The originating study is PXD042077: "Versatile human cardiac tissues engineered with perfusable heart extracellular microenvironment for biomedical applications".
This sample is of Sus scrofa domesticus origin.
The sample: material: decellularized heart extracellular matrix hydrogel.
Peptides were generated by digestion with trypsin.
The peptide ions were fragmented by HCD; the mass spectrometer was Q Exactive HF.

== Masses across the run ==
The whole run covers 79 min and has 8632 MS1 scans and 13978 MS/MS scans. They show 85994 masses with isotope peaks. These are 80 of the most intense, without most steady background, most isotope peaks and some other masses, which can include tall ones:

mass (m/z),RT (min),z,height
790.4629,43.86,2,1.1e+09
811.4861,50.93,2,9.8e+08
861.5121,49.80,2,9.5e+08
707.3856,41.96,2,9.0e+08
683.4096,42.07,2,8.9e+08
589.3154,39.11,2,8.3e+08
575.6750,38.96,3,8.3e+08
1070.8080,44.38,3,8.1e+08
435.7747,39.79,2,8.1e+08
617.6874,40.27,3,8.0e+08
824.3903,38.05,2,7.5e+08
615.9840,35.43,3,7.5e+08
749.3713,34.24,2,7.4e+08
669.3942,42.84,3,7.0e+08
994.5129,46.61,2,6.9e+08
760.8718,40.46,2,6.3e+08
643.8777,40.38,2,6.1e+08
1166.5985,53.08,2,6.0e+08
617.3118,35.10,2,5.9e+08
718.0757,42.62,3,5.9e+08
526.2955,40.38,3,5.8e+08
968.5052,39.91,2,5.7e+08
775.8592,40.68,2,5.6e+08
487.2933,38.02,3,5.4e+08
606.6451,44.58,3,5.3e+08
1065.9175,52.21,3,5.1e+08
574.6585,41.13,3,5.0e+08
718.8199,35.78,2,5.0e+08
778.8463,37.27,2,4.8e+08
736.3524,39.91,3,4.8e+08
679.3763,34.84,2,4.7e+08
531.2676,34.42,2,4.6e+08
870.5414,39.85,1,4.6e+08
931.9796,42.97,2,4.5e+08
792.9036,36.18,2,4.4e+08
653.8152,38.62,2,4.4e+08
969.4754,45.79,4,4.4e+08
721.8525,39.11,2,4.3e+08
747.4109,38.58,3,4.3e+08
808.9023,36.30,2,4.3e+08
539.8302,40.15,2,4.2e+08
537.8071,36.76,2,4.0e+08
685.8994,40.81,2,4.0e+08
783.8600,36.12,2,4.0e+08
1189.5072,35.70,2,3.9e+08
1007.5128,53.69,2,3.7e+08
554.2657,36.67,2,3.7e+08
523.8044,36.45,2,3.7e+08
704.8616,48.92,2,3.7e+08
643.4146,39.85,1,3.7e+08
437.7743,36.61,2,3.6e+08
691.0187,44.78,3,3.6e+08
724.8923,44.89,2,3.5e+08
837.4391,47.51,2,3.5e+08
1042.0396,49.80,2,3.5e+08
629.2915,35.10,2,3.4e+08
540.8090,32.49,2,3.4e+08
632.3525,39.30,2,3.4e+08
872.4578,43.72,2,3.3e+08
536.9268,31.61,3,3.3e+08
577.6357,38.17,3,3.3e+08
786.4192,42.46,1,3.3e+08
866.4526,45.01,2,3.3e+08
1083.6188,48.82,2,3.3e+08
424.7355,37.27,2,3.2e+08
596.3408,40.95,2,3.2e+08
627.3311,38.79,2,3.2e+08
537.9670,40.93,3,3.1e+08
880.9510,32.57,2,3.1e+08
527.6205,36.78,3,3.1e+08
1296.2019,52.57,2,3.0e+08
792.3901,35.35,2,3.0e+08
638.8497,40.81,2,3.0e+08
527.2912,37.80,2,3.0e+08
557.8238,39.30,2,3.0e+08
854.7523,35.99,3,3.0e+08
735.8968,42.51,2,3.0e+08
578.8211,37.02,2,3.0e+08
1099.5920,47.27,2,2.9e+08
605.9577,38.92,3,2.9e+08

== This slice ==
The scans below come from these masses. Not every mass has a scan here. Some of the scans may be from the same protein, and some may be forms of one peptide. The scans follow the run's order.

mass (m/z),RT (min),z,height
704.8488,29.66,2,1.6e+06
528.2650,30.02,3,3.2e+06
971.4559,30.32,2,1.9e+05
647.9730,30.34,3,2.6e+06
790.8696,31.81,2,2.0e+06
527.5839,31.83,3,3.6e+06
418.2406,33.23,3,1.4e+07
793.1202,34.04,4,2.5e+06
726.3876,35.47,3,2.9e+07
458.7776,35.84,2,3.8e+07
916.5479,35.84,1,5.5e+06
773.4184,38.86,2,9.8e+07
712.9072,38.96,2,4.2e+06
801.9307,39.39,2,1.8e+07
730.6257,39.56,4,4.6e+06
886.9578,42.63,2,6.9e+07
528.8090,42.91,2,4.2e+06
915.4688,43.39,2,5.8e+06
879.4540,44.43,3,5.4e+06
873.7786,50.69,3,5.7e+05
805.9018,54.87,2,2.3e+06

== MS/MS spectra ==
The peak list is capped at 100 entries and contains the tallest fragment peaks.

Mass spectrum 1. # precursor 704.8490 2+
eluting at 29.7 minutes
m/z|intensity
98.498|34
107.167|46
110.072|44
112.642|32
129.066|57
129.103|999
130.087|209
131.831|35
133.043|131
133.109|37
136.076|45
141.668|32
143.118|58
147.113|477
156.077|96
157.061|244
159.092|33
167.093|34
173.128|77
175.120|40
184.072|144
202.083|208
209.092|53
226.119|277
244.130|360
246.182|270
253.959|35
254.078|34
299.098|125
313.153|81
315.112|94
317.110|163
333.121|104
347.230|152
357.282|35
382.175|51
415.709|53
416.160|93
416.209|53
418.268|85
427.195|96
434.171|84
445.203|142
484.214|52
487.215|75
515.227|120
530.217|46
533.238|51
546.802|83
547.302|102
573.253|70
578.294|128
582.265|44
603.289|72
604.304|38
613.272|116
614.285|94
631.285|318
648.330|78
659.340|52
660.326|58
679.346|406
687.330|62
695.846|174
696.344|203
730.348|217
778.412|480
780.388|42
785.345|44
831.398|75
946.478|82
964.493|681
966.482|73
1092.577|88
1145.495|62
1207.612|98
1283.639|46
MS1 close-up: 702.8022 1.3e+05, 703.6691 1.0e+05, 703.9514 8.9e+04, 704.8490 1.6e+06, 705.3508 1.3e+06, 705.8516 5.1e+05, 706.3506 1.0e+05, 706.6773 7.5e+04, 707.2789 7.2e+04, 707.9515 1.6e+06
Sequence: [Carbamidomethyl]-GSDKWVTC[Carbamidomethyl]ATVK, moderate, 70%; else anything else, very weak, 30%
Fragment assignments:
| m/z | ion |
|---|---|
| 129.103 | y1-H2O |
| 130.087 | y1-NH3 |
| 133.043 | Imm-C(cam) |
| 147.113 | y1 |
| 159.092 | Imm-W |
| 184.072 | b2-H2O |
| 202.083 | b2 |
| 244.130 | int. DK |
| 246.182 | y2 |
| 299.098 | b3-H2O |
| 315.112 | int. TC[Carbamidomethyl]A-H2O |
| 317.110 | b3 |
| 333.121 | int. TC[Carbamidomethyl]A |
| 347.230 | y3 |
| 416.209 | b7++ |
| 418.268 | y4 |
| 427.195 | b4-H2O |
| 434.171 | int. TC[Carbamidomethyl]AT |
| 445.203 | b4 |
| 487.215 | b8-H2O++ |
| 546.802 | y9++ |
| 547.302 | y9++ isotope |
| 573.253 | b10-H2O++ |
| 578.294 | y5 |
| 582.265 | b10++ |
| 603.289 | a5 |
| 604.304 | y10++ |
| 613.272 | b5-H2O |
| 631.285 | b5 |
| 679.346 | y6 |
| 695.846 | prec-H2O++ |
| 696.344 | prec-NH3++ |
| 730.348 | b6 |
| 778.412 | y7 |
| 831.398 | b7 |
| 946.478 | y8-H2O |
| 964.493 | y8 |
| 1092.577 | y9 |
| 1145.495 | b10-H2O |
| 1207.612 | y10 |

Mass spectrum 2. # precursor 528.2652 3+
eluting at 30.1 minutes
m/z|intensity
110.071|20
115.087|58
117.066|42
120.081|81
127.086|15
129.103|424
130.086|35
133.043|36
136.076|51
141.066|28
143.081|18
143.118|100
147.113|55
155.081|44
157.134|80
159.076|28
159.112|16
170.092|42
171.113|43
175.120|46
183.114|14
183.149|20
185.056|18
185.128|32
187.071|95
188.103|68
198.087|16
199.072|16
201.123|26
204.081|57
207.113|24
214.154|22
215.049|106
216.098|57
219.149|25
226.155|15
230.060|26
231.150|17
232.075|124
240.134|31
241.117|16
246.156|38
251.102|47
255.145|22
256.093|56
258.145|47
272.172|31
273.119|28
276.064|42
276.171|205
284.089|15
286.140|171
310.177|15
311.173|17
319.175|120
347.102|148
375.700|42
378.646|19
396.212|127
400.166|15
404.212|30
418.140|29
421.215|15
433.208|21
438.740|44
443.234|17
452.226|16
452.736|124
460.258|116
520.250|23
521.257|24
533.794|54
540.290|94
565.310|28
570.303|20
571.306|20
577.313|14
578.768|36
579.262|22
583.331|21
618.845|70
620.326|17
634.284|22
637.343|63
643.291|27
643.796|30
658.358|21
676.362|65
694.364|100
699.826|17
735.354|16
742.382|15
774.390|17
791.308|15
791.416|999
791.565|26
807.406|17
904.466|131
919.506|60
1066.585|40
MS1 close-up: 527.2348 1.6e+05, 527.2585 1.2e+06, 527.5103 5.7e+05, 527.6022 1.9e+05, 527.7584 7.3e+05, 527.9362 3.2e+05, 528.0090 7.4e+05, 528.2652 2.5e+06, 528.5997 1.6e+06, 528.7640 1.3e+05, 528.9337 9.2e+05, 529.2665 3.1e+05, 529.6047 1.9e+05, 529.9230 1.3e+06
Sequence: AC[Carbamidomethyl]DAVFKPGPPGNPR, very strong, 99%
Fragment assignments:
| m/z | ion |
|---|---|
| 120.081 | Imm-F |
| 127.086 | int. PG-CO |
| 133.043 | Imm-C(cam) |
| 143.118 | int. AV-CO |
| 155.081 | int. PG |
| 159.076 | int. DA-CO |
| 171.113 | int. AV |
| 175.120 | y1 |
| 187.071 | int. DA |
| 204.081 | a2 |
| 226.155 | int. KP |
| 232.075 | b2 |
| 255.145 | y2-NH3 |
| 272.172 | y2 |
| 276.064 | int. C[Carbamidomethyl]D |
| 276.171 | int. FK |
| 286.140 | int. DAV |
| 319.175 | y6++ |
| 347.102 | b3 |
| 396.212 | y8++ |
| 418.140 | b4 |
| 433.208 | int. DAVF |
| 443.234 | y4 |
| 460.258 | y9++ |
| 520.250 | int. PGPPGN |
| 533.794 | y10++ |
| 540.290 | y5 |
| 583.331 | y11++ |
| 618.845 | y12++ |
| 637.343 | y6 |
| 676.362 | y13++ |
| 694.364 | y7 |
| 774.390 | y8-NH3 |
| 791.416 | y8 |
| 919.506 | y9 |
| 1066.585 | y10 |

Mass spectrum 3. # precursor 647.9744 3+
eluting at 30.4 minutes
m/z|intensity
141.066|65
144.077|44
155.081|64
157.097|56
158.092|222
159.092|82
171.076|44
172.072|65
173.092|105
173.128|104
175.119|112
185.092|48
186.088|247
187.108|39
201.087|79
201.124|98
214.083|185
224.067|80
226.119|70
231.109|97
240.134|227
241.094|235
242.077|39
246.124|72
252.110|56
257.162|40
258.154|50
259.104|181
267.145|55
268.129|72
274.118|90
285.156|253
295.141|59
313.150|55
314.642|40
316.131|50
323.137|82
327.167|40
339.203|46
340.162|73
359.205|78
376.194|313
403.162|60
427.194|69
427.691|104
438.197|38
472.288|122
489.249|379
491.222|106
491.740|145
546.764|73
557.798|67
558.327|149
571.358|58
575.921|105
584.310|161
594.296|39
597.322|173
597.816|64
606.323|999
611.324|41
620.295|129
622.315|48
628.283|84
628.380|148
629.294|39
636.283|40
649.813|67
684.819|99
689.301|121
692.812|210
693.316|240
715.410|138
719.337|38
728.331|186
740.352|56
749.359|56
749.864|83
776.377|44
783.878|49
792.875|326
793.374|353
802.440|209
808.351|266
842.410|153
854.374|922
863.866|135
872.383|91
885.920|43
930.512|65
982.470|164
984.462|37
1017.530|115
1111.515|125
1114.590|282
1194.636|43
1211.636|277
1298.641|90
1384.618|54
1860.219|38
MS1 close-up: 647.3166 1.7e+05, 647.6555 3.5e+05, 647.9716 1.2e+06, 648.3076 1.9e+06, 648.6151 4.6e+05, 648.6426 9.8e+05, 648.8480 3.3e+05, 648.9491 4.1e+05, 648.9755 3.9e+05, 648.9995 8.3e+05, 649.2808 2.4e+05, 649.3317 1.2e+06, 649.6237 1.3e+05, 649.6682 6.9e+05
Sequence: [Carbamidomethyl]-NSVSLSWEKPEHDGGSR, strong, 85%; else anything else, very weak, 15%
Fragment assignments:
| m/z | ion |
|---|---|
| 144.077 | a1 |
| 158.092 | y1-NH3 |
| 159.092 | Imm-W |
| 172.072 | b1 |
| 175.119 | y1 |
| 231.109 | a2 |
| 241.094 | b2-H2O |
| 242.077 | b2-NH3 |
| 259.104 | b2 |
| 314.642 | y6++ |
| 340.162 | b3-H2O |
| 376.194 | y4 |
| 403.162 | int. SWE |
| 427.194 | b4-H2O |
| 427.691 | y8++ |
| 491.222 | y5 |
| 491.740 | y9++ |
| 628.283 | y6 |
| 692.812 | y12++ |
| 693.316 | y12++ isotope |
| 740.352 | y13-H2O++ |
| 749.359 | y13++ |
| 749.864 | y13++ isotope |
| 792.875 | y14++ |
| 793.374 | y14++ isotope |
| 842.410 | y15++ |
| 854.374 | y8 |
| 885.920 | y16++ |
| 982.470 | y9 |
| 1111.515 | y10 |
| 1384.618 | y12 |

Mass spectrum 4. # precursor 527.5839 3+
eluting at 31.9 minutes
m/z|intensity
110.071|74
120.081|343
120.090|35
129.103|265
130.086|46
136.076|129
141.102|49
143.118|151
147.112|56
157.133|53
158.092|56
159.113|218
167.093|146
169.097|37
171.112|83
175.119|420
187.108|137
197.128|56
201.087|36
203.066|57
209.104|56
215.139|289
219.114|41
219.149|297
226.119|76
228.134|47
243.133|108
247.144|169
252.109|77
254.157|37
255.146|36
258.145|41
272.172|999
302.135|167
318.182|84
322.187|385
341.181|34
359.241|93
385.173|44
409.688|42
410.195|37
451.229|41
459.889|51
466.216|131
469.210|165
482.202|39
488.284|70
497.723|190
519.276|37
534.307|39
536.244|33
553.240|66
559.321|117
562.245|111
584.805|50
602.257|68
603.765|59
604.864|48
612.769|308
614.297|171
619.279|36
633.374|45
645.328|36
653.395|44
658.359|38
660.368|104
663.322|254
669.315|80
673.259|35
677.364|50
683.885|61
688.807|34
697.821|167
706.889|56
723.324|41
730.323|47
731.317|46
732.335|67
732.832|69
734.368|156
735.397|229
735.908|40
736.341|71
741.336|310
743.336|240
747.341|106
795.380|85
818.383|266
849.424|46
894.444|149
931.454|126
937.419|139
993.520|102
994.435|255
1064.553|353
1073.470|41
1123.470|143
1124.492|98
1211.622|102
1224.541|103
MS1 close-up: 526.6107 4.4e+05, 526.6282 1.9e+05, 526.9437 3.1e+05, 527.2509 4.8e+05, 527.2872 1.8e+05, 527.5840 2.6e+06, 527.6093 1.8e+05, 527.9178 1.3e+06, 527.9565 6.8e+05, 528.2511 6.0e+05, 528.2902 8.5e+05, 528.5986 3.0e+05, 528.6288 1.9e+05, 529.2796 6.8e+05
Sequence: VSGLTEGH[Carbamidomethyl]EYEFR, strong, 90%
Fragment assignments:
| m/z | ion |
|---|---|
| 110.071 | Imm-H |
| 120.081 | Imm-F |
| 136.076 | Imm-Y |
| 158.092 | y1-NH3 |
| 159.113 | a2 |
| 169.097 | b2-H2O |
| 175.119 | y1 |
| 187.108 | b2 |
| 226.119 | y3++ |
| 258.145 | int. SGL |
| 322.187 | y2 |
| 451.229 | y3 |
| 469.210 | y6++ |
| 482.202 | int. TEGH[Carbamidomethyl] |
| 497.723 | y7++ |
| 553.240 | y8-H2O++ |
| 562.245 | y8++ |
| 603.765 | y9-H2O++ |
| 612.769 | y9++ |
| 614.297 | y4 |
| 669.315 | y10++ |
| 697.821 | y11++ |
| 732.335 | y12-H2O++ |
| 732.832 | y12-NH3++ |
| 741.336 | y12++ |
| 743.336 | y5 |
| 937.419 | y6 |
| 994.435 | y7 |
| 1123.470 | y8 |
| 1224.541 | y9 |

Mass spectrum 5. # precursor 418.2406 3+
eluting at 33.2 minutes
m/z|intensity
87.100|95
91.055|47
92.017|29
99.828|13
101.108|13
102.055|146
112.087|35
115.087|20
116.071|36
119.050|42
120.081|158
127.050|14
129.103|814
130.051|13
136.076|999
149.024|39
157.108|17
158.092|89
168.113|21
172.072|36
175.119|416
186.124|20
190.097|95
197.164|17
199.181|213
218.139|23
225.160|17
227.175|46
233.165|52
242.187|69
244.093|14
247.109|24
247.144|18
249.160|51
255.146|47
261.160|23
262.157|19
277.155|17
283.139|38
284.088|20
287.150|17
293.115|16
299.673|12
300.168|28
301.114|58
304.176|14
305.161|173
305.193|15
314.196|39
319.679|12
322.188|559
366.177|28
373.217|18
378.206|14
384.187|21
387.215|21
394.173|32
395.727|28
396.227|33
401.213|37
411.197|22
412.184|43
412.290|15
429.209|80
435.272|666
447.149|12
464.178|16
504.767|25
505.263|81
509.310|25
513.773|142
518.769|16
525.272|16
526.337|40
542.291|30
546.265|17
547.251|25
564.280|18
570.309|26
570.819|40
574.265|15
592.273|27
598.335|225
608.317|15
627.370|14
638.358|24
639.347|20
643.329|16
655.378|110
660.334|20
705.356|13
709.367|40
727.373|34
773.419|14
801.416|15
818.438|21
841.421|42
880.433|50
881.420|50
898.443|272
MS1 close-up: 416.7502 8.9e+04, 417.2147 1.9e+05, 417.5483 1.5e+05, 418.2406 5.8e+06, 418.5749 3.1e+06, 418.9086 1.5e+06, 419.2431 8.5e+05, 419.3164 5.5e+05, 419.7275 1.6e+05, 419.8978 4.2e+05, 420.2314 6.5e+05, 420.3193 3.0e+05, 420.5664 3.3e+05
Sequence: LLKGNEYIFR, weak, 50%; else IIKGNEYIFR, weak, 50%
Fragment assignments (first sequence):
| m/z | ion |
|---|---|
| 101.108 | Imm-K |
| 102.055 | Imm-E |
| 112.087 | Imm-R-NH3 |
| 120.081 | Imm-F |
| 136.076 | Imm-Y |
| 157.108 | y1-H2O |
| 158.092 | y1-NH3 |
| 172.072 | int. GN |
| 175.119 | y1 |
| 186.124 | int. KG |
| 199.181 | a2 |
| 218.139 | y3++ |
| 227.175 | b2 |
| 233.165 | int. IF-CO |
| 242.187 | int. LK |
| 244.093 | int. NE |
| 249.160 | int. YI-CO |
| 261.160 | int. IF |
| 277.155 | int. YI |
| 293.115 | int. EY |
| 299.673 | y4++ |
| 300.168 | int. KGN |
| 301.114 | int. GNE |
| 304.176 | y2-H2O |
| 305.161 | y2-NH3 |
| 319.679 | b6-NH3++ |
| 322.188 | y2 |
| 401.213 | b7-NH3++ |
| 412.290 | b4 |
| 429.209 | int. KGNE |
| 435.272 | y3 |
| 464.178 | int. GNEY |
| 504.767 | y8-H2O++ |
| 505.263 | y8-NH3++ |
| 509.310 | b5-NH3 |
| 513.773 | y8++ |
| 526.337 | b5 |
| 570.309 | y9++ |
| 598.335 | y4 |
| 655.378 | b6 |
| 709.367 | y5-H2O |
| 727.373 | y5 |
| 801.416 | b7-NH3 |
| 818.438 | b7 |
| 841.421 | y6 |
| 880.433 | y7-H2O |
| 881.420 | y7-NH3 |
| 898.443 | y7 |

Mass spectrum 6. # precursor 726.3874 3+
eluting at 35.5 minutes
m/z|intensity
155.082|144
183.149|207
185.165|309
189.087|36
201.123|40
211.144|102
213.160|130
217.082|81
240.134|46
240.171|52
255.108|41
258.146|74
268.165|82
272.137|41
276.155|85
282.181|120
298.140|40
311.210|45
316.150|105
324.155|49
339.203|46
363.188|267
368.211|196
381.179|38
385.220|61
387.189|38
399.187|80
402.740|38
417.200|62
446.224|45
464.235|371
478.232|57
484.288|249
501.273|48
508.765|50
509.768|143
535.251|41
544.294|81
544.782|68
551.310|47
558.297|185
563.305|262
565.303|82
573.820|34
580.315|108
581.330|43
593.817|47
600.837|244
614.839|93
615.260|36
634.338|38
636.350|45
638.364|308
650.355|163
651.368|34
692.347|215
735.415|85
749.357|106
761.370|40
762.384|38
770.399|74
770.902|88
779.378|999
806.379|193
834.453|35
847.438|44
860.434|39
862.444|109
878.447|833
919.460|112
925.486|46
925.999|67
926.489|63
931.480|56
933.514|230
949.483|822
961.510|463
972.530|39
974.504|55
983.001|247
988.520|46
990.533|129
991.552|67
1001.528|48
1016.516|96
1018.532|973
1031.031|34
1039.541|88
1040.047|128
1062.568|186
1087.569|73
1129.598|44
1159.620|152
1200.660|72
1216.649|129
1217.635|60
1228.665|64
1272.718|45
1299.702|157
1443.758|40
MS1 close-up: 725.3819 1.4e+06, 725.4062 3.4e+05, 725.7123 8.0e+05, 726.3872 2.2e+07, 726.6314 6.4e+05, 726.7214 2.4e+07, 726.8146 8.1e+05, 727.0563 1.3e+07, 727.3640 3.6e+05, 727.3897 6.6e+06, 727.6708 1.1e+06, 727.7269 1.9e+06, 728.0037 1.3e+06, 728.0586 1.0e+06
Sequence: VLDRPGPPEGPLAVSEVTSEK, very strong, 99%
Fragment assignments:
| m/z | ion |
|---|---|
| 155.082 | int. PG |
| 183.149 | int. PL-CO |
| 185.165 | a2 |
| 189.087 | int. TS |
| 201.123 | int. VT |
| 211.144 | int. PL |
| 213.160 | b2 |
| 217.082 | int. SE |
| 258.146 | y2-H2O |
| 268.165 | int. GPL |
| 272.137 | int. DR |
| 276.155 | y2 |
| 282.181 | int. PLA |
| 298.140 | int. VSE-H2O |
| 316.150 | int. VSE |
| 324.155 | int. PPE |
| 339.203 | int. GPLA |
| 363.188 | y3 |
| 368.211 | b7++ |
| 381.179 | int. GPPE |
| 385.220 | int. LDR |
| 387.189 | int. AVSE |
| 417.200 | int. SEVT |
| 446.224 | y4-H2O |
| 464.235 | y4 |
| 478.232 | int. PGPPE |
| 484.288 | b4 |
| 509.768 | b10++ |
| 535.251 | int. PGPPEG |
| 558.297 | b11++ |
| 563.305 | y5 |
| 580.315 | y11++ |
| 614.839 | b12++ |
| 638.364 | b6 |
| 650.355 | b13++ |
| 692.347 | y6 |
| 735.415 | b7 |
| 761.370 | y7-H2O |
| 770.399 | y15++ |
| 770.902 | y15++ isotope |
| 779.378 | y7 |
| 847.438 | y17++ |
| 860.434 | y8-H2O |
| 878.447 | y8 |
| 925.486 | y18++ |
| 931.480 | y9-H2O |
| 933.514 | a9 |
| 949.483 | y9 |
| 961.510 | b9 |
| 983.001 | y19++ |
| 990.533 | a10 |
| 1018.532 | b10 |
| 1031.031 | y20-NH3++ |
| 1039.541 | y20++ |
| 1040.047 | y20++ isotope |
| 1062.568 | y10 |
| 1159.620 | y11 |
| 1216.649 | y12 |
| 1228.665 | b12 |
| 1299.702 | b13 |

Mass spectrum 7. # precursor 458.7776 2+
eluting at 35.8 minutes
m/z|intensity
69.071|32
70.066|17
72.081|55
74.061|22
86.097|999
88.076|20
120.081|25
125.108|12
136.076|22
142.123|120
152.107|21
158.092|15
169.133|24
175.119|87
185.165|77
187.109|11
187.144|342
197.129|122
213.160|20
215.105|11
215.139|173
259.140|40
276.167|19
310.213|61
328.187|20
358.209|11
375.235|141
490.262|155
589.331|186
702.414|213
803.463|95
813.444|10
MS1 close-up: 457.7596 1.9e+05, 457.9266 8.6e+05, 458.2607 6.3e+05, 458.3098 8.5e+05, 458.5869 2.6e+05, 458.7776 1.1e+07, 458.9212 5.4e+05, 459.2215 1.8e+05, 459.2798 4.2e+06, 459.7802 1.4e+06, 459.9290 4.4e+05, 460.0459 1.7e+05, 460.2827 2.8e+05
Sequence: ITLVDVTR, very strong, 99%
Fragment assignments:
| m/z | ion |
|---|---|
| 72.081 | Imm-V |
| 74.061 | Imm-T |
| 86.097 | Imm-L/I |
| 158.092 | y1-NH3 |
| 175.119 | y1 |
| 185.165 | int. LV-CO |
| 187.109 | int. VD-CO |
| 187.144 | a2 |
| 197.129 | b2-H2O |
| 213.160 | int. LV |
| 215.105 | int. VD |
| 215.139 | b2 |
| 259.140 | y2-NH3 |
| 276.167 | y2 |
| 310.213 | b3-H2O |
| 328.187 | int. LVD |
| 358.209 | y3-NH3 |
| 375.235 | y3 |
| 490.262 | y4 |
| 589.331 | y5 |
| 702.414 | y6 |
| 803.463 | y7 |

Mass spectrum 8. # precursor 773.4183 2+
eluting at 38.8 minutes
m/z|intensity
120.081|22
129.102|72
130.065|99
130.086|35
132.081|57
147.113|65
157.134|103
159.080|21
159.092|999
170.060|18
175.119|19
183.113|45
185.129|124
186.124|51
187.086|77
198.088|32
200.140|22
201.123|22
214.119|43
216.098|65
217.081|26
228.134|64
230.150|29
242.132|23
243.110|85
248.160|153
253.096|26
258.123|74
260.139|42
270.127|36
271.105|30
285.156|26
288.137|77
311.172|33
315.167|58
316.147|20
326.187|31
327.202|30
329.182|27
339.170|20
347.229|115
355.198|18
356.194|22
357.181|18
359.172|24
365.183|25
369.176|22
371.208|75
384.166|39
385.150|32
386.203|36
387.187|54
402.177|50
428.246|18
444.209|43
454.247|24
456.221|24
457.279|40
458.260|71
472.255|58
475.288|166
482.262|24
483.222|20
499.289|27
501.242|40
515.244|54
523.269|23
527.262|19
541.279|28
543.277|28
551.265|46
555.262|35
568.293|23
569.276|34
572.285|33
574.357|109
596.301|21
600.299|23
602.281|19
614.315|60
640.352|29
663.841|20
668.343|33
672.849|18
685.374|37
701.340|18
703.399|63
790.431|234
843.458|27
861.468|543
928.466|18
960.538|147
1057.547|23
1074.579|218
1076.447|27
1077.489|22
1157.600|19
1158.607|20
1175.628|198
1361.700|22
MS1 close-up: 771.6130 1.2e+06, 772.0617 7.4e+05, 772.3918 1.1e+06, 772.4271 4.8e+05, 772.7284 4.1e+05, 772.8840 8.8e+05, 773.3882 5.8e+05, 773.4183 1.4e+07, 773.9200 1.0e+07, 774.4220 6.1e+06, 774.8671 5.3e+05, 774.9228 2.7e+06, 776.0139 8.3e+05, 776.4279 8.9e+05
Sequence: LAWTNVASEVQVTK, very strong, 99%
Fragment assignments:
| m/z | ion |
|---|---|
| 129.102 | y1-H2O |
| 130.086 | y1-NH3 |
| 147.113 | y1 |
| 157.134 | a2 |
| 159.092 | Imm-W |
| 183.113 | int. VT-H2O |
| 185.129 | b2 |
| 186.124 | int. NV-CO |
| 198.088 | int. TN-H2O |
| 200.140 | int. VQ-CO |
| 201.123 | int. VT |
| 214.119 | int. NV |
| 216.098 | int. TN |
| 217.081 | int. SE |
| 228.134 | int. VQ |
| 230.150 | y2-H2O |
| 248.160 | y2 |
| 258.123 | int. AW |
| 285.156 | int. NVA |
| 311.172 | int. QVT-H2O |
| 315.167 | int. TNV |
| 327.202 | int. VQV |
| 329.182 | int. QVT |
| 347.229 | y3 |
| 359.172 | int. AWT |
| 371.208 | b3 |
| 384.166 | int. WTN-H2O |
| 386.203 | int. TNVA |
| 387.187 | int. VASE |
| 402.177 | int. WTN |
| 444.209 | int. SEVQ |
| 454.247 | b4-H2O |
| 457.279 | y4-H2O |
| 458.260 | y4-NH3 |
| 472.255 | b4 |
| 475.288 | y4 |
| 501.242 | int. WTNV |
| 568.293 | b5-H2O |
| 569.276 | b5-NH3 |
| 574.357 | y5 |
| 668.343 | b6-NH3 |
| 672.849 | y12-NH3++ |
| 685.374 | b6 |
| 703.399 | y6 |
| 790.431 | y7 |
| 843.458 | y8-H2O |
| 861.468 | y8 |
| 960.538 | y9 |
| 1057.547 | y10-NH3 |
| 1074.579 | y10 |
| 1158.607 | y11-NH3 |
| 1175.628 | y11 |
| 1361.700 | y12 |

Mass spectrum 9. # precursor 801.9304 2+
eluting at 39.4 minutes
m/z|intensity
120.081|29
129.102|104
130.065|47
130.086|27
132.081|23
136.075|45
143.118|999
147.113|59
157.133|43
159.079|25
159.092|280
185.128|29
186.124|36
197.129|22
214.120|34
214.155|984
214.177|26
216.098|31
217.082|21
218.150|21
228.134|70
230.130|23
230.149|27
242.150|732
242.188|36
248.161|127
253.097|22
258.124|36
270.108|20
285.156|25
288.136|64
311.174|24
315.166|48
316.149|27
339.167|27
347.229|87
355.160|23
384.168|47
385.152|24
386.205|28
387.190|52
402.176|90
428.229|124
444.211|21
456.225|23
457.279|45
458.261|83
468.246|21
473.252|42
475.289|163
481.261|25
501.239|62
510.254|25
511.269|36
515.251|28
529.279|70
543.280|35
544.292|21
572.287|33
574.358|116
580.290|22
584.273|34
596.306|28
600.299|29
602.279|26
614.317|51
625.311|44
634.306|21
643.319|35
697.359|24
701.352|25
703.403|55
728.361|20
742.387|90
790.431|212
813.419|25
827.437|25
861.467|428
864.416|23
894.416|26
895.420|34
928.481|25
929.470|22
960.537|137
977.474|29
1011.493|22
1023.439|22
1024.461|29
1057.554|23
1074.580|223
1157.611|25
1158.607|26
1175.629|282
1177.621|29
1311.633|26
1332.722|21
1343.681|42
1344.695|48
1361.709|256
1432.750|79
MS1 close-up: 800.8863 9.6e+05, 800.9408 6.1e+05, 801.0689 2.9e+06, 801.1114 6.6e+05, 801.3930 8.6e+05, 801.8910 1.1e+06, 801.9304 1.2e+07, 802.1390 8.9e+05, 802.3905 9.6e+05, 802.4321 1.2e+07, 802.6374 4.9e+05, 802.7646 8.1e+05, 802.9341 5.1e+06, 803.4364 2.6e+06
Relative to scan 8, the neutral mass is about 57.02 Da heavier. Shared peaks include that scan's y5, y6, y7, y8, y9, y10, y11 and y12. Moved by the same mass: scan 8's b2 to 242.150, b3 to 428.229, b4 to 529.279, b6 to 742.387.
Sequence: [Carbamidomethyl]-LAWTNVASEVQVTK, strong, 85%; else anything else, very weak, 15%
Fragment assignments:
| m/z | ion |
|---|---|
| 129.102 | y1-H2O |
| 130.086 | y1-NH3 |
| 143.118 | a1 |
| 147.113 | y1 |
| 159.092 | Imm-W |
| 186.124 | int. NV-CO |
| 214.120 | int. NV |
| 214.155 | a2 |
| 216.098 | int. TN |
| 217.082 | int. SE |
| 228.134 | int. VQ |
| 230.130 | int. AW-CO |
| 230.149 | y2-H2O |
| 242.150 | b2 |
| 248.161 | y2 |
| 258.124 | int. AW |
| 285.156 | int. NVA |
| 288.136 | int. WT |
| 315.166 | int. TNV |
| 316.149 | int. SEV |
| 347.229 | y3 |
| 384.168 | int. WTN-H2O |
| 386.205 | int. TNVA |
| 387.190 | int. VASE |
| 402.176 | int. WTN |
| 428.229 | b3 |
| 444.211 | int. SEVQ |
| 457.279 | y4-H2O |
| 458.261 | y4-NH3 |
| 475.289 | y4 |
| 511.269 | b4-H2O |
| 529.279 | b4 |
| 574.358 | y5 |
| 625.311 | b5-H2O |
| 643.319 | b5 |
| 703.403 | y6 |
| 742.387 | b6 |
| 790.431 | y7 |
| 813.419 | b7 |
| 861.467 | y8 |
| 960.537 | y9 |
| 1011.493 | b9-H2O |
| 1057.554 | y10-NH3 |
| 1074.580 | y10 |
| 1157.611 | y11-H2O |
| 1158.607 | y11-NH3 |
| 1175.629 | y11 |
| 1361.709 | y12 |
| 1432.750 | y13 |

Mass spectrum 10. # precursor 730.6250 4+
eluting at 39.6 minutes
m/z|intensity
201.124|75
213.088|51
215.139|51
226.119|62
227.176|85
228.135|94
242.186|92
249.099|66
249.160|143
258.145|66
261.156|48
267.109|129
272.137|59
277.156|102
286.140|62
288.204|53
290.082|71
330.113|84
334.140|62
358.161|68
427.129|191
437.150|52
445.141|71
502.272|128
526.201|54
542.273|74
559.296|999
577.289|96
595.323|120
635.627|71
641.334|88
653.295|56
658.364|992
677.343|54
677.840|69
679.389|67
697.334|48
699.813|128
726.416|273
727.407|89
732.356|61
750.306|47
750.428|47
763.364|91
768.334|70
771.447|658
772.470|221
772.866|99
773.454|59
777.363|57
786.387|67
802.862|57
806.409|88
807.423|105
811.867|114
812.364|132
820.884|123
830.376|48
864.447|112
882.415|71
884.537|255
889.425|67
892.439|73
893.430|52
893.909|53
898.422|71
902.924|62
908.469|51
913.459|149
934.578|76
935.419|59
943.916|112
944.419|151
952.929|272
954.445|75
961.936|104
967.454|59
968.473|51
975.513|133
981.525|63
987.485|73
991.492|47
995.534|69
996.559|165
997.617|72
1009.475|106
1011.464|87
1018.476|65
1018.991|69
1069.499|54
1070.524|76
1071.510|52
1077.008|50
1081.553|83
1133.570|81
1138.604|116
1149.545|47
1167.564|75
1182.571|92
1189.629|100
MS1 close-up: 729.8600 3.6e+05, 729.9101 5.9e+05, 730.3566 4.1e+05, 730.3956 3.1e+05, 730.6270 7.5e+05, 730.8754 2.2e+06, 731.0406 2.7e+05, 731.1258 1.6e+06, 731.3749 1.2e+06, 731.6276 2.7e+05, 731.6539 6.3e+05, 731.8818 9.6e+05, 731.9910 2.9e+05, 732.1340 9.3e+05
Sequence: EHGESLDKASIESTSSYTLLIVGNVNR, strong, 90%
Fragment assignments:
| m/z | ion |
|---|---|
| 201.124 | int. SL |
| 215.139 | int. TL |
| 227.176 | int. LL |
| 249.099 | b2-H2O |
| 267.109 | b2 |
| 272.137 | y2-NH3 |
| 502.272 | y4 |
| 542.273 | y5-NH3 |
| 559.296 | y5 |
| 641.334 | y6-NH3 |
| 653.295 | b6 |
| 658.364 | y6 |
| 750.306 | b7-H2O |
| 771.447 | y7 |
| 777.363 | b15-H2O++ |
| 884.537 | y8 |
| 952.929 | b18-H2O++ |
| 961.936 | b18++ |
| 967.454 | b9 |
| 997.617 | y9 |
| 1009.475 | b19-H2O++ |
| 1018.476 | b19++ |
| 1149.545 | b11-H2O |
| 1167.564 | b11 |

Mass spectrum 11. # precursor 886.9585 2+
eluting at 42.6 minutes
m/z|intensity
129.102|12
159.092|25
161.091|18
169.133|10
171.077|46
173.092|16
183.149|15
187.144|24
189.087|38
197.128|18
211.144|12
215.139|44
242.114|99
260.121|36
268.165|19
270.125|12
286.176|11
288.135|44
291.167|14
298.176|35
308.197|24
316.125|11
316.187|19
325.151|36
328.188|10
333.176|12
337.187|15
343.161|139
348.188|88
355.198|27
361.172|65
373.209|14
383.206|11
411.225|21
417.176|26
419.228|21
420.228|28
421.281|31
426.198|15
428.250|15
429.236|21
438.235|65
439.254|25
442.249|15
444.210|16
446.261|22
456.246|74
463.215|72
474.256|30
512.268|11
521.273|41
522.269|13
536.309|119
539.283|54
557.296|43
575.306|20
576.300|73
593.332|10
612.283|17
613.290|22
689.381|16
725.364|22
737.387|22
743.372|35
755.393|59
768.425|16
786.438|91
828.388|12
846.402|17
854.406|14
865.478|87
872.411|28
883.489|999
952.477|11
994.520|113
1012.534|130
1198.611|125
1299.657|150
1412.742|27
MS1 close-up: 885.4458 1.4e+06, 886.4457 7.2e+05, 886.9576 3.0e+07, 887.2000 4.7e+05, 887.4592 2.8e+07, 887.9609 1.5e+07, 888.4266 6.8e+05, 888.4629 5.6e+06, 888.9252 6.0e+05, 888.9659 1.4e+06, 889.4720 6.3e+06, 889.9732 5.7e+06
Sequence: TSATLTWEPPLLDGGSK, very strong, 99%
Fragment assignments:
| m/z | ion |
|---|---|
| 129.102 | y1-H2O |
| 159.092 | Imm-W |
| 161.091 | a2 |
| 171.077 | b2-H2O |
| 173.092 | int. AT |
| 183.149 | int. PL-CO |
| 187.144 | int. TL-CO |
| 189.087 | b2 |
| 197.128 | int. TL-H2O |
| 211.144 | int. PL |
| 215.139 | int. TL |
| 242.114 | b3-H2O |
| 260.121 | b3 |
| 268.165 | int. ATL-H2O |
| 270.125 | int. TW-H2O |
| 286.176 | int. ATL |
| 288.135 | int. TW |
| 291.167 | y3 |
| 298.176 | int. TLT-H2O |
| 308.197 | int. PPL |
| 316.187 | int. TLT |
| 333.176 | a4 |
| 343.161 | b4-H2O |
| 348.188 | y4 |
| 361.172 | b4 |
| 373.209 | int. SATL |
| 417.176 | int. TWE |
| 421.281 | int. PPLL |
| 439.254 | int. PLLD |
| 442.249 | y9++ |
| 446.261 | a5 |
| 456.246 | b5-H2O |
| 463.215 | y5 |
| 474.256 | b5 |
| 536.309 | int. PPLLD |
| 557.296 | b6-H2O |
| 575.306 | b6 |
| 576.300 | y6 |
| 593.332 | int. PPLLDG |
| 689.381 | y7 |
| 743.372 | b7-H2O |
| 768.425 | y8-H2O |
| 786.438 | y8 |
| 865.478 | y9-H2O |
| 872.411 | b8-H2O |
| 883.489 | y9 |
| 994.520 | y10-H2O |
| 1012.534 | y10 |
| 1198.611 | y11 |
| 1299.657 | y12 |
| 1412.742 | y13 |

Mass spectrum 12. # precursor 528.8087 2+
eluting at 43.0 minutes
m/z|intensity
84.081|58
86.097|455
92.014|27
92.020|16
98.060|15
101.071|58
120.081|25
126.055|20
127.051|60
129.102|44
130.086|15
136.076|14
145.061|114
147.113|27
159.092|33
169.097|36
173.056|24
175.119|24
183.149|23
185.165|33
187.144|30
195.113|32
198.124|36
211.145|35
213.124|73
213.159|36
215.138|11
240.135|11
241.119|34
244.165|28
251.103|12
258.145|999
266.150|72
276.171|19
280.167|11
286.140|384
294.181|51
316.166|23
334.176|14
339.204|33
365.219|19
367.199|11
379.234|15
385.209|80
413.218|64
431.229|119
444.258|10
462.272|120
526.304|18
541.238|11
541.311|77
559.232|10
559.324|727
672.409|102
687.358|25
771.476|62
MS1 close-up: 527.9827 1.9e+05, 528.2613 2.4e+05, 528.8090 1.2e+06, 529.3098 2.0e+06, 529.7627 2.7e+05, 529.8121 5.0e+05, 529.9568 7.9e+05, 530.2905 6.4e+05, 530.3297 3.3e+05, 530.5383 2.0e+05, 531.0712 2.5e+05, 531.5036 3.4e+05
Sequence: [Carbamidomethyl]-DLVIPPAFK, strong, 85%; else anything else, very weak, 15%
Fragment assignments:
| m/z | ion |
|---|---|
| 84.081 | Imm-K-NH3 |
| 86.097 | Imm-L/I |
| 120.081 | Imm-F |
| 129.102 | y1-H2O |
| 130.086 | y1-NH3 |
| 145.061 | a1 |
| 147.113 | y1 |
| 169.097 | int. PA |
| 173.056 | b1 |
| 183.149 | int. IP-CO |
| 185.165 | int. LV-CO |
| 195.113 | int. PP |
| 211.145 | int. IP |
| 213.159 | int. LV |
| 258.145 | a2 |
| 266.150 | int. PPA |
| 276.171 | y2-H2O |
| 280.167 | y5++ |
| 286.140 | b2 |
| 294.181 | y2 |
| 316.166 | int. PAF |
| 365.219 | y3 |
| 367.199 | b3-H2O |
| 379.234 | int. IPPA |
| 385.209 | b3 |
| 413.218 | int. PPAF |
| 444.258 | y4-H2O |
| 462.272 | y4 |
| 559.324 | y5 |
| 672.409 | y6 |
| 771.476 | y7 |

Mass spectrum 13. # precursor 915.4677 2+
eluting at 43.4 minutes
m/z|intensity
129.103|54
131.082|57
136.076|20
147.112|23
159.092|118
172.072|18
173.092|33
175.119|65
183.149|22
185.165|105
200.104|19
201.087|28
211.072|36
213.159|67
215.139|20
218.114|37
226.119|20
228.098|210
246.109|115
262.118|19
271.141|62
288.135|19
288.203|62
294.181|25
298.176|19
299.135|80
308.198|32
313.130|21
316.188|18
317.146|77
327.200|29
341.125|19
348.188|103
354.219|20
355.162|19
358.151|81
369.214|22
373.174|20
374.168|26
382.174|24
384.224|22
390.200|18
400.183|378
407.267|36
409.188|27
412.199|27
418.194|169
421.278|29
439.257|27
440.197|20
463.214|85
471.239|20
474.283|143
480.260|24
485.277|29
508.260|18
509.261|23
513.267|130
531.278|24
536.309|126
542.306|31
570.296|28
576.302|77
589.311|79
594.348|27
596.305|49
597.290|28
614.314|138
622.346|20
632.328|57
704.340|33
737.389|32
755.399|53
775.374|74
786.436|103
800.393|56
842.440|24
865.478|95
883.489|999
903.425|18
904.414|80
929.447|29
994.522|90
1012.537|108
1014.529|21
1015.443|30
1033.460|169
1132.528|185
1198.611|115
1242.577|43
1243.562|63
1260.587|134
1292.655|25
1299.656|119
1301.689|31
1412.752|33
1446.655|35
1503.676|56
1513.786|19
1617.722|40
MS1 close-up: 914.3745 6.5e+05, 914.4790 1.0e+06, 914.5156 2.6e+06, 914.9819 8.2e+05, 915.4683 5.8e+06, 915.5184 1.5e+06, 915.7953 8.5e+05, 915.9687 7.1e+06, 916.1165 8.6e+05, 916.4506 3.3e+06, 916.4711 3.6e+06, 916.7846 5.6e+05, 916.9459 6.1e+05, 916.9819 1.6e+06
Compared with scan 11, this peptide measures about 57.02 Da heavier. The peaks in common include that scan's y5, y6, y8, y9, y10, y11, y12 and y13. Moved by the same mass: that scan's b2 to 246.109, b3 to 317.146, b4 to 418.194, b5 to 531.278, b6 to 632.328.
Sequence: [Carbamidomethyl]-TSATLTWEPPLLDGGSK, moderate, 75%; else anything else, very weak, 25%
Fragment assignments:
| m/z | ion |
|---|---|
| 129.103 | y1-H2O |
| 131.082 | a1 |
| 147.112 | y1 |
| 159.092 | Imm-W |
| 173.092 | int. AT |
| 215.139 | int. TL |
| 218.114 | a2 |
| 228.098 | b2-H2O |
| 246.109 | b2 |
| 288.135 | int. TW |
| 298.176 | int. TLT-H2O |
| 299.135 | b3-H2O |
| 308.198 | int. PPL |
| 316.188 | int. TLT |
| 317.146 | b3 |
| 348.188 | y4 |
| 390.200 | a4 |
| 400.183 | b4-H2O |
| 418.194 | b4 |
| 421.278 | int. PPLL |
| 439.257 | int. PLLD |
| 463.214 | y5 |
| 513.267 | b5-H2O |
| 531.278 | b5 |
| 536.309 | int. PPLLD |
| 576.302 | y6 |
| 614.314 | b6-H2O |
| 632.328 | b6 |
| 786.436 | y8 |
| 800.393 | b7-H2O |
| 865.478 | y9-H2O |
| 883.489 | y9 |
| 994.522 | y10-H2O |
| 1012.537 | y10 |
| 1198.611 | y11 |
| 1299.656 | y12 |
| 1412.752 | y13 |
| 1513.786 | y14 |

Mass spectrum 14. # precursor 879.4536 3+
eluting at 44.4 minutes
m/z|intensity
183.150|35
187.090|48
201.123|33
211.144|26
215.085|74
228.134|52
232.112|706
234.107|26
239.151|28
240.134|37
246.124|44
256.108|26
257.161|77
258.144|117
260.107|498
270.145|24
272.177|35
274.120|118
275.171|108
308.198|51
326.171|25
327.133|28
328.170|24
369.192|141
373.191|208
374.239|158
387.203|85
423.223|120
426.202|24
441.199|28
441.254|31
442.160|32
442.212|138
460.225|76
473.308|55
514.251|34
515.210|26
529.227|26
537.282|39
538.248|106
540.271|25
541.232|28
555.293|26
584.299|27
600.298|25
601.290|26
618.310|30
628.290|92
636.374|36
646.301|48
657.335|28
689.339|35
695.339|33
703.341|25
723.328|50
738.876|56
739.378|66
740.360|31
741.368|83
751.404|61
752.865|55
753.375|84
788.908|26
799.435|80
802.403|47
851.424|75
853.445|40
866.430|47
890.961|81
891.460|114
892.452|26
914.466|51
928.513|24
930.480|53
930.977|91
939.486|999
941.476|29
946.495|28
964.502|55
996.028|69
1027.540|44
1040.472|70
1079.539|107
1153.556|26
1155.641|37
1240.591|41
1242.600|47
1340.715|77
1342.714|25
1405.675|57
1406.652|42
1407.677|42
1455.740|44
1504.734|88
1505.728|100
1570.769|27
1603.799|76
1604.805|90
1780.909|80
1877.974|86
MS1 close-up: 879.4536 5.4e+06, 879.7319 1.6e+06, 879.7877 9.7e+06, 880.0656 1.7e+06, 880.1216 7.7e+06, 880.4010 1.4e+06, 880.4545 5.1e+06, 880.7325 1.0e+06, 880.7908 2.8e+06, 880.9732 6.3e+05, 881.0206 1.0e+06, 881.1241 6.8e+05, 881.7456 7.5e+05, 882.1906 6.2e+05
Sequence: C[Carbamidomethyl]VLSWLPPLDDGGAKIDYYVVQK, very strong, 99%
Fragment assignments:
| m/z | ion |
|---|---|
| 183.150 | int. LP-CO |
| 201.123 | int. LS |
| 211.144 | int. LP |
| 228.134 | int. VQ |
| 232.112 | a2 |
| 246.124 | int. SW-CO |
| 256.108 | int. SW-H2O |
| 257.161 | y2-H2O |
| 258.144 | y2-NH3 |
| 260.107 | b2 |
| 274.120 | int. SW |
| 275.171 | y2 |
| 308.198 | int. LPP |
| 326.171 | int. PLD |
| 327.133 | int. YY |
| 369.192 | int. LSW-H2O |
| 373.191 | b3 |
| 374.239 | y3 |
| 387.203 | int. LSW |
| 423.223 | int. PPLD |
| 426.202 | int. YYV |
| 441.199 | int. PLDD |
| 442.160 | int. DYY |
| 442.212 | b4-H2O |
| 460.225 | b4 |
| 473.308 | y4 |
| 538.248 | int. PPLDD |
| 541.232 | int. DYYV |
| 618.310 | a5 |
| 628.290 | b5-H2O |
| 636.374 | y5 |
| 646.301 | b5 |
| 741.368 | b6-H2O |
| 799.435 | y6 |
| 853.445 | b16-NH3++ |
| 890.961 | y16++ |
| 891.460 | y16++ isotope |
| 914.466 | y7 |
| 930.480 | y17-H2O++ |
| 930.977 | y17-NH3++ |
| 939.486 | y17++ |
| 996.028 | y18++ |
| 1027.540 | y8 |
| 1155.641 | y9 |
| 1340.715 | y12 |
| 1455.740 | y13 |
| 1570.769 | y14 |
| 1780.909 | y16 |
| 1877.974 | y17 |

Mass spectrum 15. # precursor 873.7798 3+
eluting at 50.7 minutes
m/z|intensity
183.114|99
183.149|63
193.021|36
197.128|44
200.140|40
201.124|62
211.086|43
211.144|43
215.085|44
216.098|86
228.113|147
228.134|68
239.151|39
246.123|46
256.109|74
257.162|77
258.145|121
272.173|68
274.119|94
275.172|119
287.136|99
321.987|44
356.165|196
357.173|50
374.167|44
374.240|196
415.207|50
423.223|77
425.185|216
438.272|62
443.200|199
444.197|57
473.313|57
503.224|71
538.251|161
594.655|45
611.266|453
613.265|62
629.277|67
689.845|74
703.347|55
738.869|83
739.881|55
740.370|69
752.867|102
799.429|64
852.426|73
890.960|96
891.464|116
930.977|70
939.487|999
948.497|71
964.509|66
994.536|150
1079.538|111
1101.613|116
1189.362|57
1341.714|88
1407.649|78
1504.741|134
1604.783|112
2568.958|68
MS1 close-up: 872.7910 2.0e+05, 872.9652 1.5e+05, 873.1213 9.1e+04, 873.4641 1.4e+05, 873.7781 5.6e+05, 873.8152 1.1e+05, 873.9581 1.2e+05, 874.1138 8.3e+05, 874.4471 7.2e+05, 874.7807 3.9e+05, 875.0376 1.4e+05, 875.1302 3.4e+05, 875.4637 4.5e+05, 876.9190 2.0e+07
Sequence: C[Pyro-carbamidomethyl]VLSWLPPLDDGGAKIDYYVVQK, weak, 40%; else anything else, weak, 60%
Fragment assignments:
| m/z | ion |
|---|---|
| 183.114 | int. LS-H2O |
| 183.149 | int. LP-CO |
| 200.140 | int. AK |
| 201.124 | int. LS |
| 211.144 | int. LP |
| 215.085 | a2 |
| 228.134 | int. VQ |
| 246.123 | int. SW-CO |
| 256.109 | int. SW-H2O |
| 257.162 | y2-H2O |
| 258.145 | y2-NH3 |
| 274.119 | int. SW |
| 275.172 | y2 |
| 356.165 | b3 |
| 374.240 | y3 |
| 423.223 | int. PPLD |
| 425.185 | b4-H2O |
| 443.200 | b4 |
| 473.313 | y4 |
| 538.251 | int. PPLDD |
| 611.266 | b5-H2O |
| 629.277 | b5 |
| 799.429 | y6 |
| 890.960 | y16++ |
| 891.464 | y16++ isotope |
| 930.977 | y17-NH3++ |
| 939.487 | y17++ |

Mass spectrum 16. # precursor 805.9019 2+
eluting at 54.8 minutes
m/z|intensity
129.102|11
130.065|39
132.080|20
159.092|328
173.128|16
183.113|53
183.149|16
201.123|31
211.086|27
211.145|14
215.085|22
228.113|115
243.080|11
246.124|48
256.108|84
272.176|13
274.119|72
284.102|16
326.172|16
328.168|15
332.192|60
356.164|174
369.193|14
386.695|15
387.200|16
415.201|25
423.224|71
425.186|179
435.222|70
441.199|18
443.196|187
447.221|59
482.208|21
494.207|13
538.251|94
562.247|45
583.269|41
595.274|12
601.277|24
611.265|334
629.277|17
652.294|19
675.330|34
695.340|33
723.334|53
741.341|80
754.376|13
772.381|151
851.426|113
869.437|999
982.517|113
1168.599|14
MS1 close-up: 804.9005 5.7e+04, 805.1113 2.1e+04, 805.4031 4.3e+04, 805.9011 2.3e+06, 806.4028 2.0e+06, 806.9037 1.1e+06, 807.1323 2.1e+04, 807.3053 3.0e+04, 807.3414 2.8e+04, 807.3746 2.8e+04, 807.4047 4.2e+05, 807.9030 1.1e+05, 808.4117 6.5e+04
Sequence: C[Pyro-carbamidomethyl]VLSWLPPLDDGGAK, moderate, 75%; else anything else, very weak, 25%
Fragment assignments:
| m/z | ion |
|---|---|
| 129.102 | y1-H2O |
| 159.092 | Imm-W |
| 183.149 | int. LP-CO |
| 201.123 | y2-NH3 |
| 211.145 | int. LP |
| 215.085 | a2 |
| 243.080 | b2 |
| 246.124 | int. SW-CO |
| 256.108 | int. SW-H2O |
| 274.119 | int. SW |
| 326.172 | int. PLD |
| 328.168 | a3 |
| 332.192 | y4 |
| 356.164 | b3 |
| 369.193 | int. LSW-H2O |
| 386.695 | y8++ |
| 387.200 | int. LSW |
| 415.201 | a4 |
| 423.224 | int. PPLD |
| 425.186 | b4-H2O |
| 435.222 | y9++ |
| 441.199 | int. PLDD |
| 443.196 | b4 |
| 447.221 | y5 |
| 538.251 | int. PPLDD |
| 562.247 | y6 |
| 595.274 | int. PPLDDG |
| 601.277 | a5 |
| 611.265 | b5-H2O |
| 629.277 | b5 |
| 675.330 | y7 |
| 754.376 | y8-H2O |
| 772.381 | y8 |
| 851.426 | y9-H2O |
| 869.437 | y9 |
| 982.517 | y10 |
| 1168.599 | y11 |

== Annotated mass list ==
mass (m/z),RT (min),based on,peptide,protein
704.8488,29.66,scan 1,[Carbamidomethyl]-GSDKWVTC[Carbamidomethyl]ATVK (uncertain),"Titin (A0A8D0P1X1), if the peptide is right"
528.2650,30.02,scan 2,AC[Carbamidomethyl]DAVFKPGPPGNPR,Titin (A0A8D0P1X1)
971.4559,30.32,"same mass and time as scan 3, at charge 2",[Carbamidomethyl]-NSVSLSWEKPEHDGGSR,Titin (A0A8D0P1X1)
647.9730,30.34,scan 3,[Carbamidomethyl]-NSVSLSWEKPEHDGGSR,Titin (A0A8D0P1X1)
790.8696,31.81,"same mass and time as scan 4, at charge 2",VSGLTEGH[Carbamidomethyl]EYEFR,Titin (A0A8D0P1X1)
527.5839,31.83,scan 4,VSGLTEGH[Carbamidomethyl]EYEFR,Titin (A0A8D0P1X1)
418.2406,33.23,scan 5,LLKGNEYIFR (I or L uncertain),Titin (A0A8D0P1X1)
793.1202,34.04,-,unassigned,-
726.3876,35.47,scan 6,VLDRPGPPEGPLAVSEVTSEK,Titin (A0A8D0P1X1)
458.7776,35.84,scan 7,ITLVDVTR,Titin (A0A8D0P1X1)
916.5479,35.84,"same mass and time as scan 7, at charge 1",ITLVDVTR,Titin (A0A8D0P1X1)
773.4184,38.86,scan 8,LAWTNVASEVQVTK,Titin (A0A8D0P1X1)
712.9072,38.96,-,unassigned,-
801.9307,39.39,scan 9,[Carbamidomethyl]-LAWTNVASEVQVTK,Titin (A0A8D0P1X1)
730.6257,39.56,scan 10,EHGESLDKASIESTSSYTLLIVGNVNR,Titin (A0A8D0P1X1)
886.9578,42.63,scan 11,TSATLTWEPPLLDGGSK,Titin (A0A8D0P1X1)
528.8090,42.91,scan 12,[Carbamidomethyl]-DLVIPPAFK,Titin (A0A8D0P1X1)
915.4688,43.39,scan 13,[Carbamidomethyl]-TSATLTWEPPLLDGGSK (uncertain),"Titin (A0A8D0P1X1), if the peptide is right"
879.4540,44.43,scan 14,C[Carbamidomethyl]VLSWLPPLDDGGAKIDYYVVQK,Titin (A0A8D0P1X1)
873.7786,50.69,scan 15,C[Pyro-carbamidomethyl]VLSWLPPLDDGGAKIDYYVVQK (only a guess),"Titin (A0A8D0P1X1), if the peptide is right"
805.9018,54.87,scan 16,C[Pyro-carbamidomethyl]VLSWLPPLDDGGAK (uncertain),"Titin (A0A8D0P1X1), if the peptide is right"

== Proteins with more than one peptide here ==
- Scans 2, 3, 4, 5, 6, 7, 8, 9, 10, 11, 12 and 14: 11 peptides of Titin (A0A8D0P1X1). These scans cover residues 15159-15202, 15208-15221, 15227-15236, 15324-15336, 15357-15371, 15505-15531, 15574-15590, 15663-15687 and 15751-15759 of its 27034 residues. Scans 1, 13, 15 and 16 may belong here too.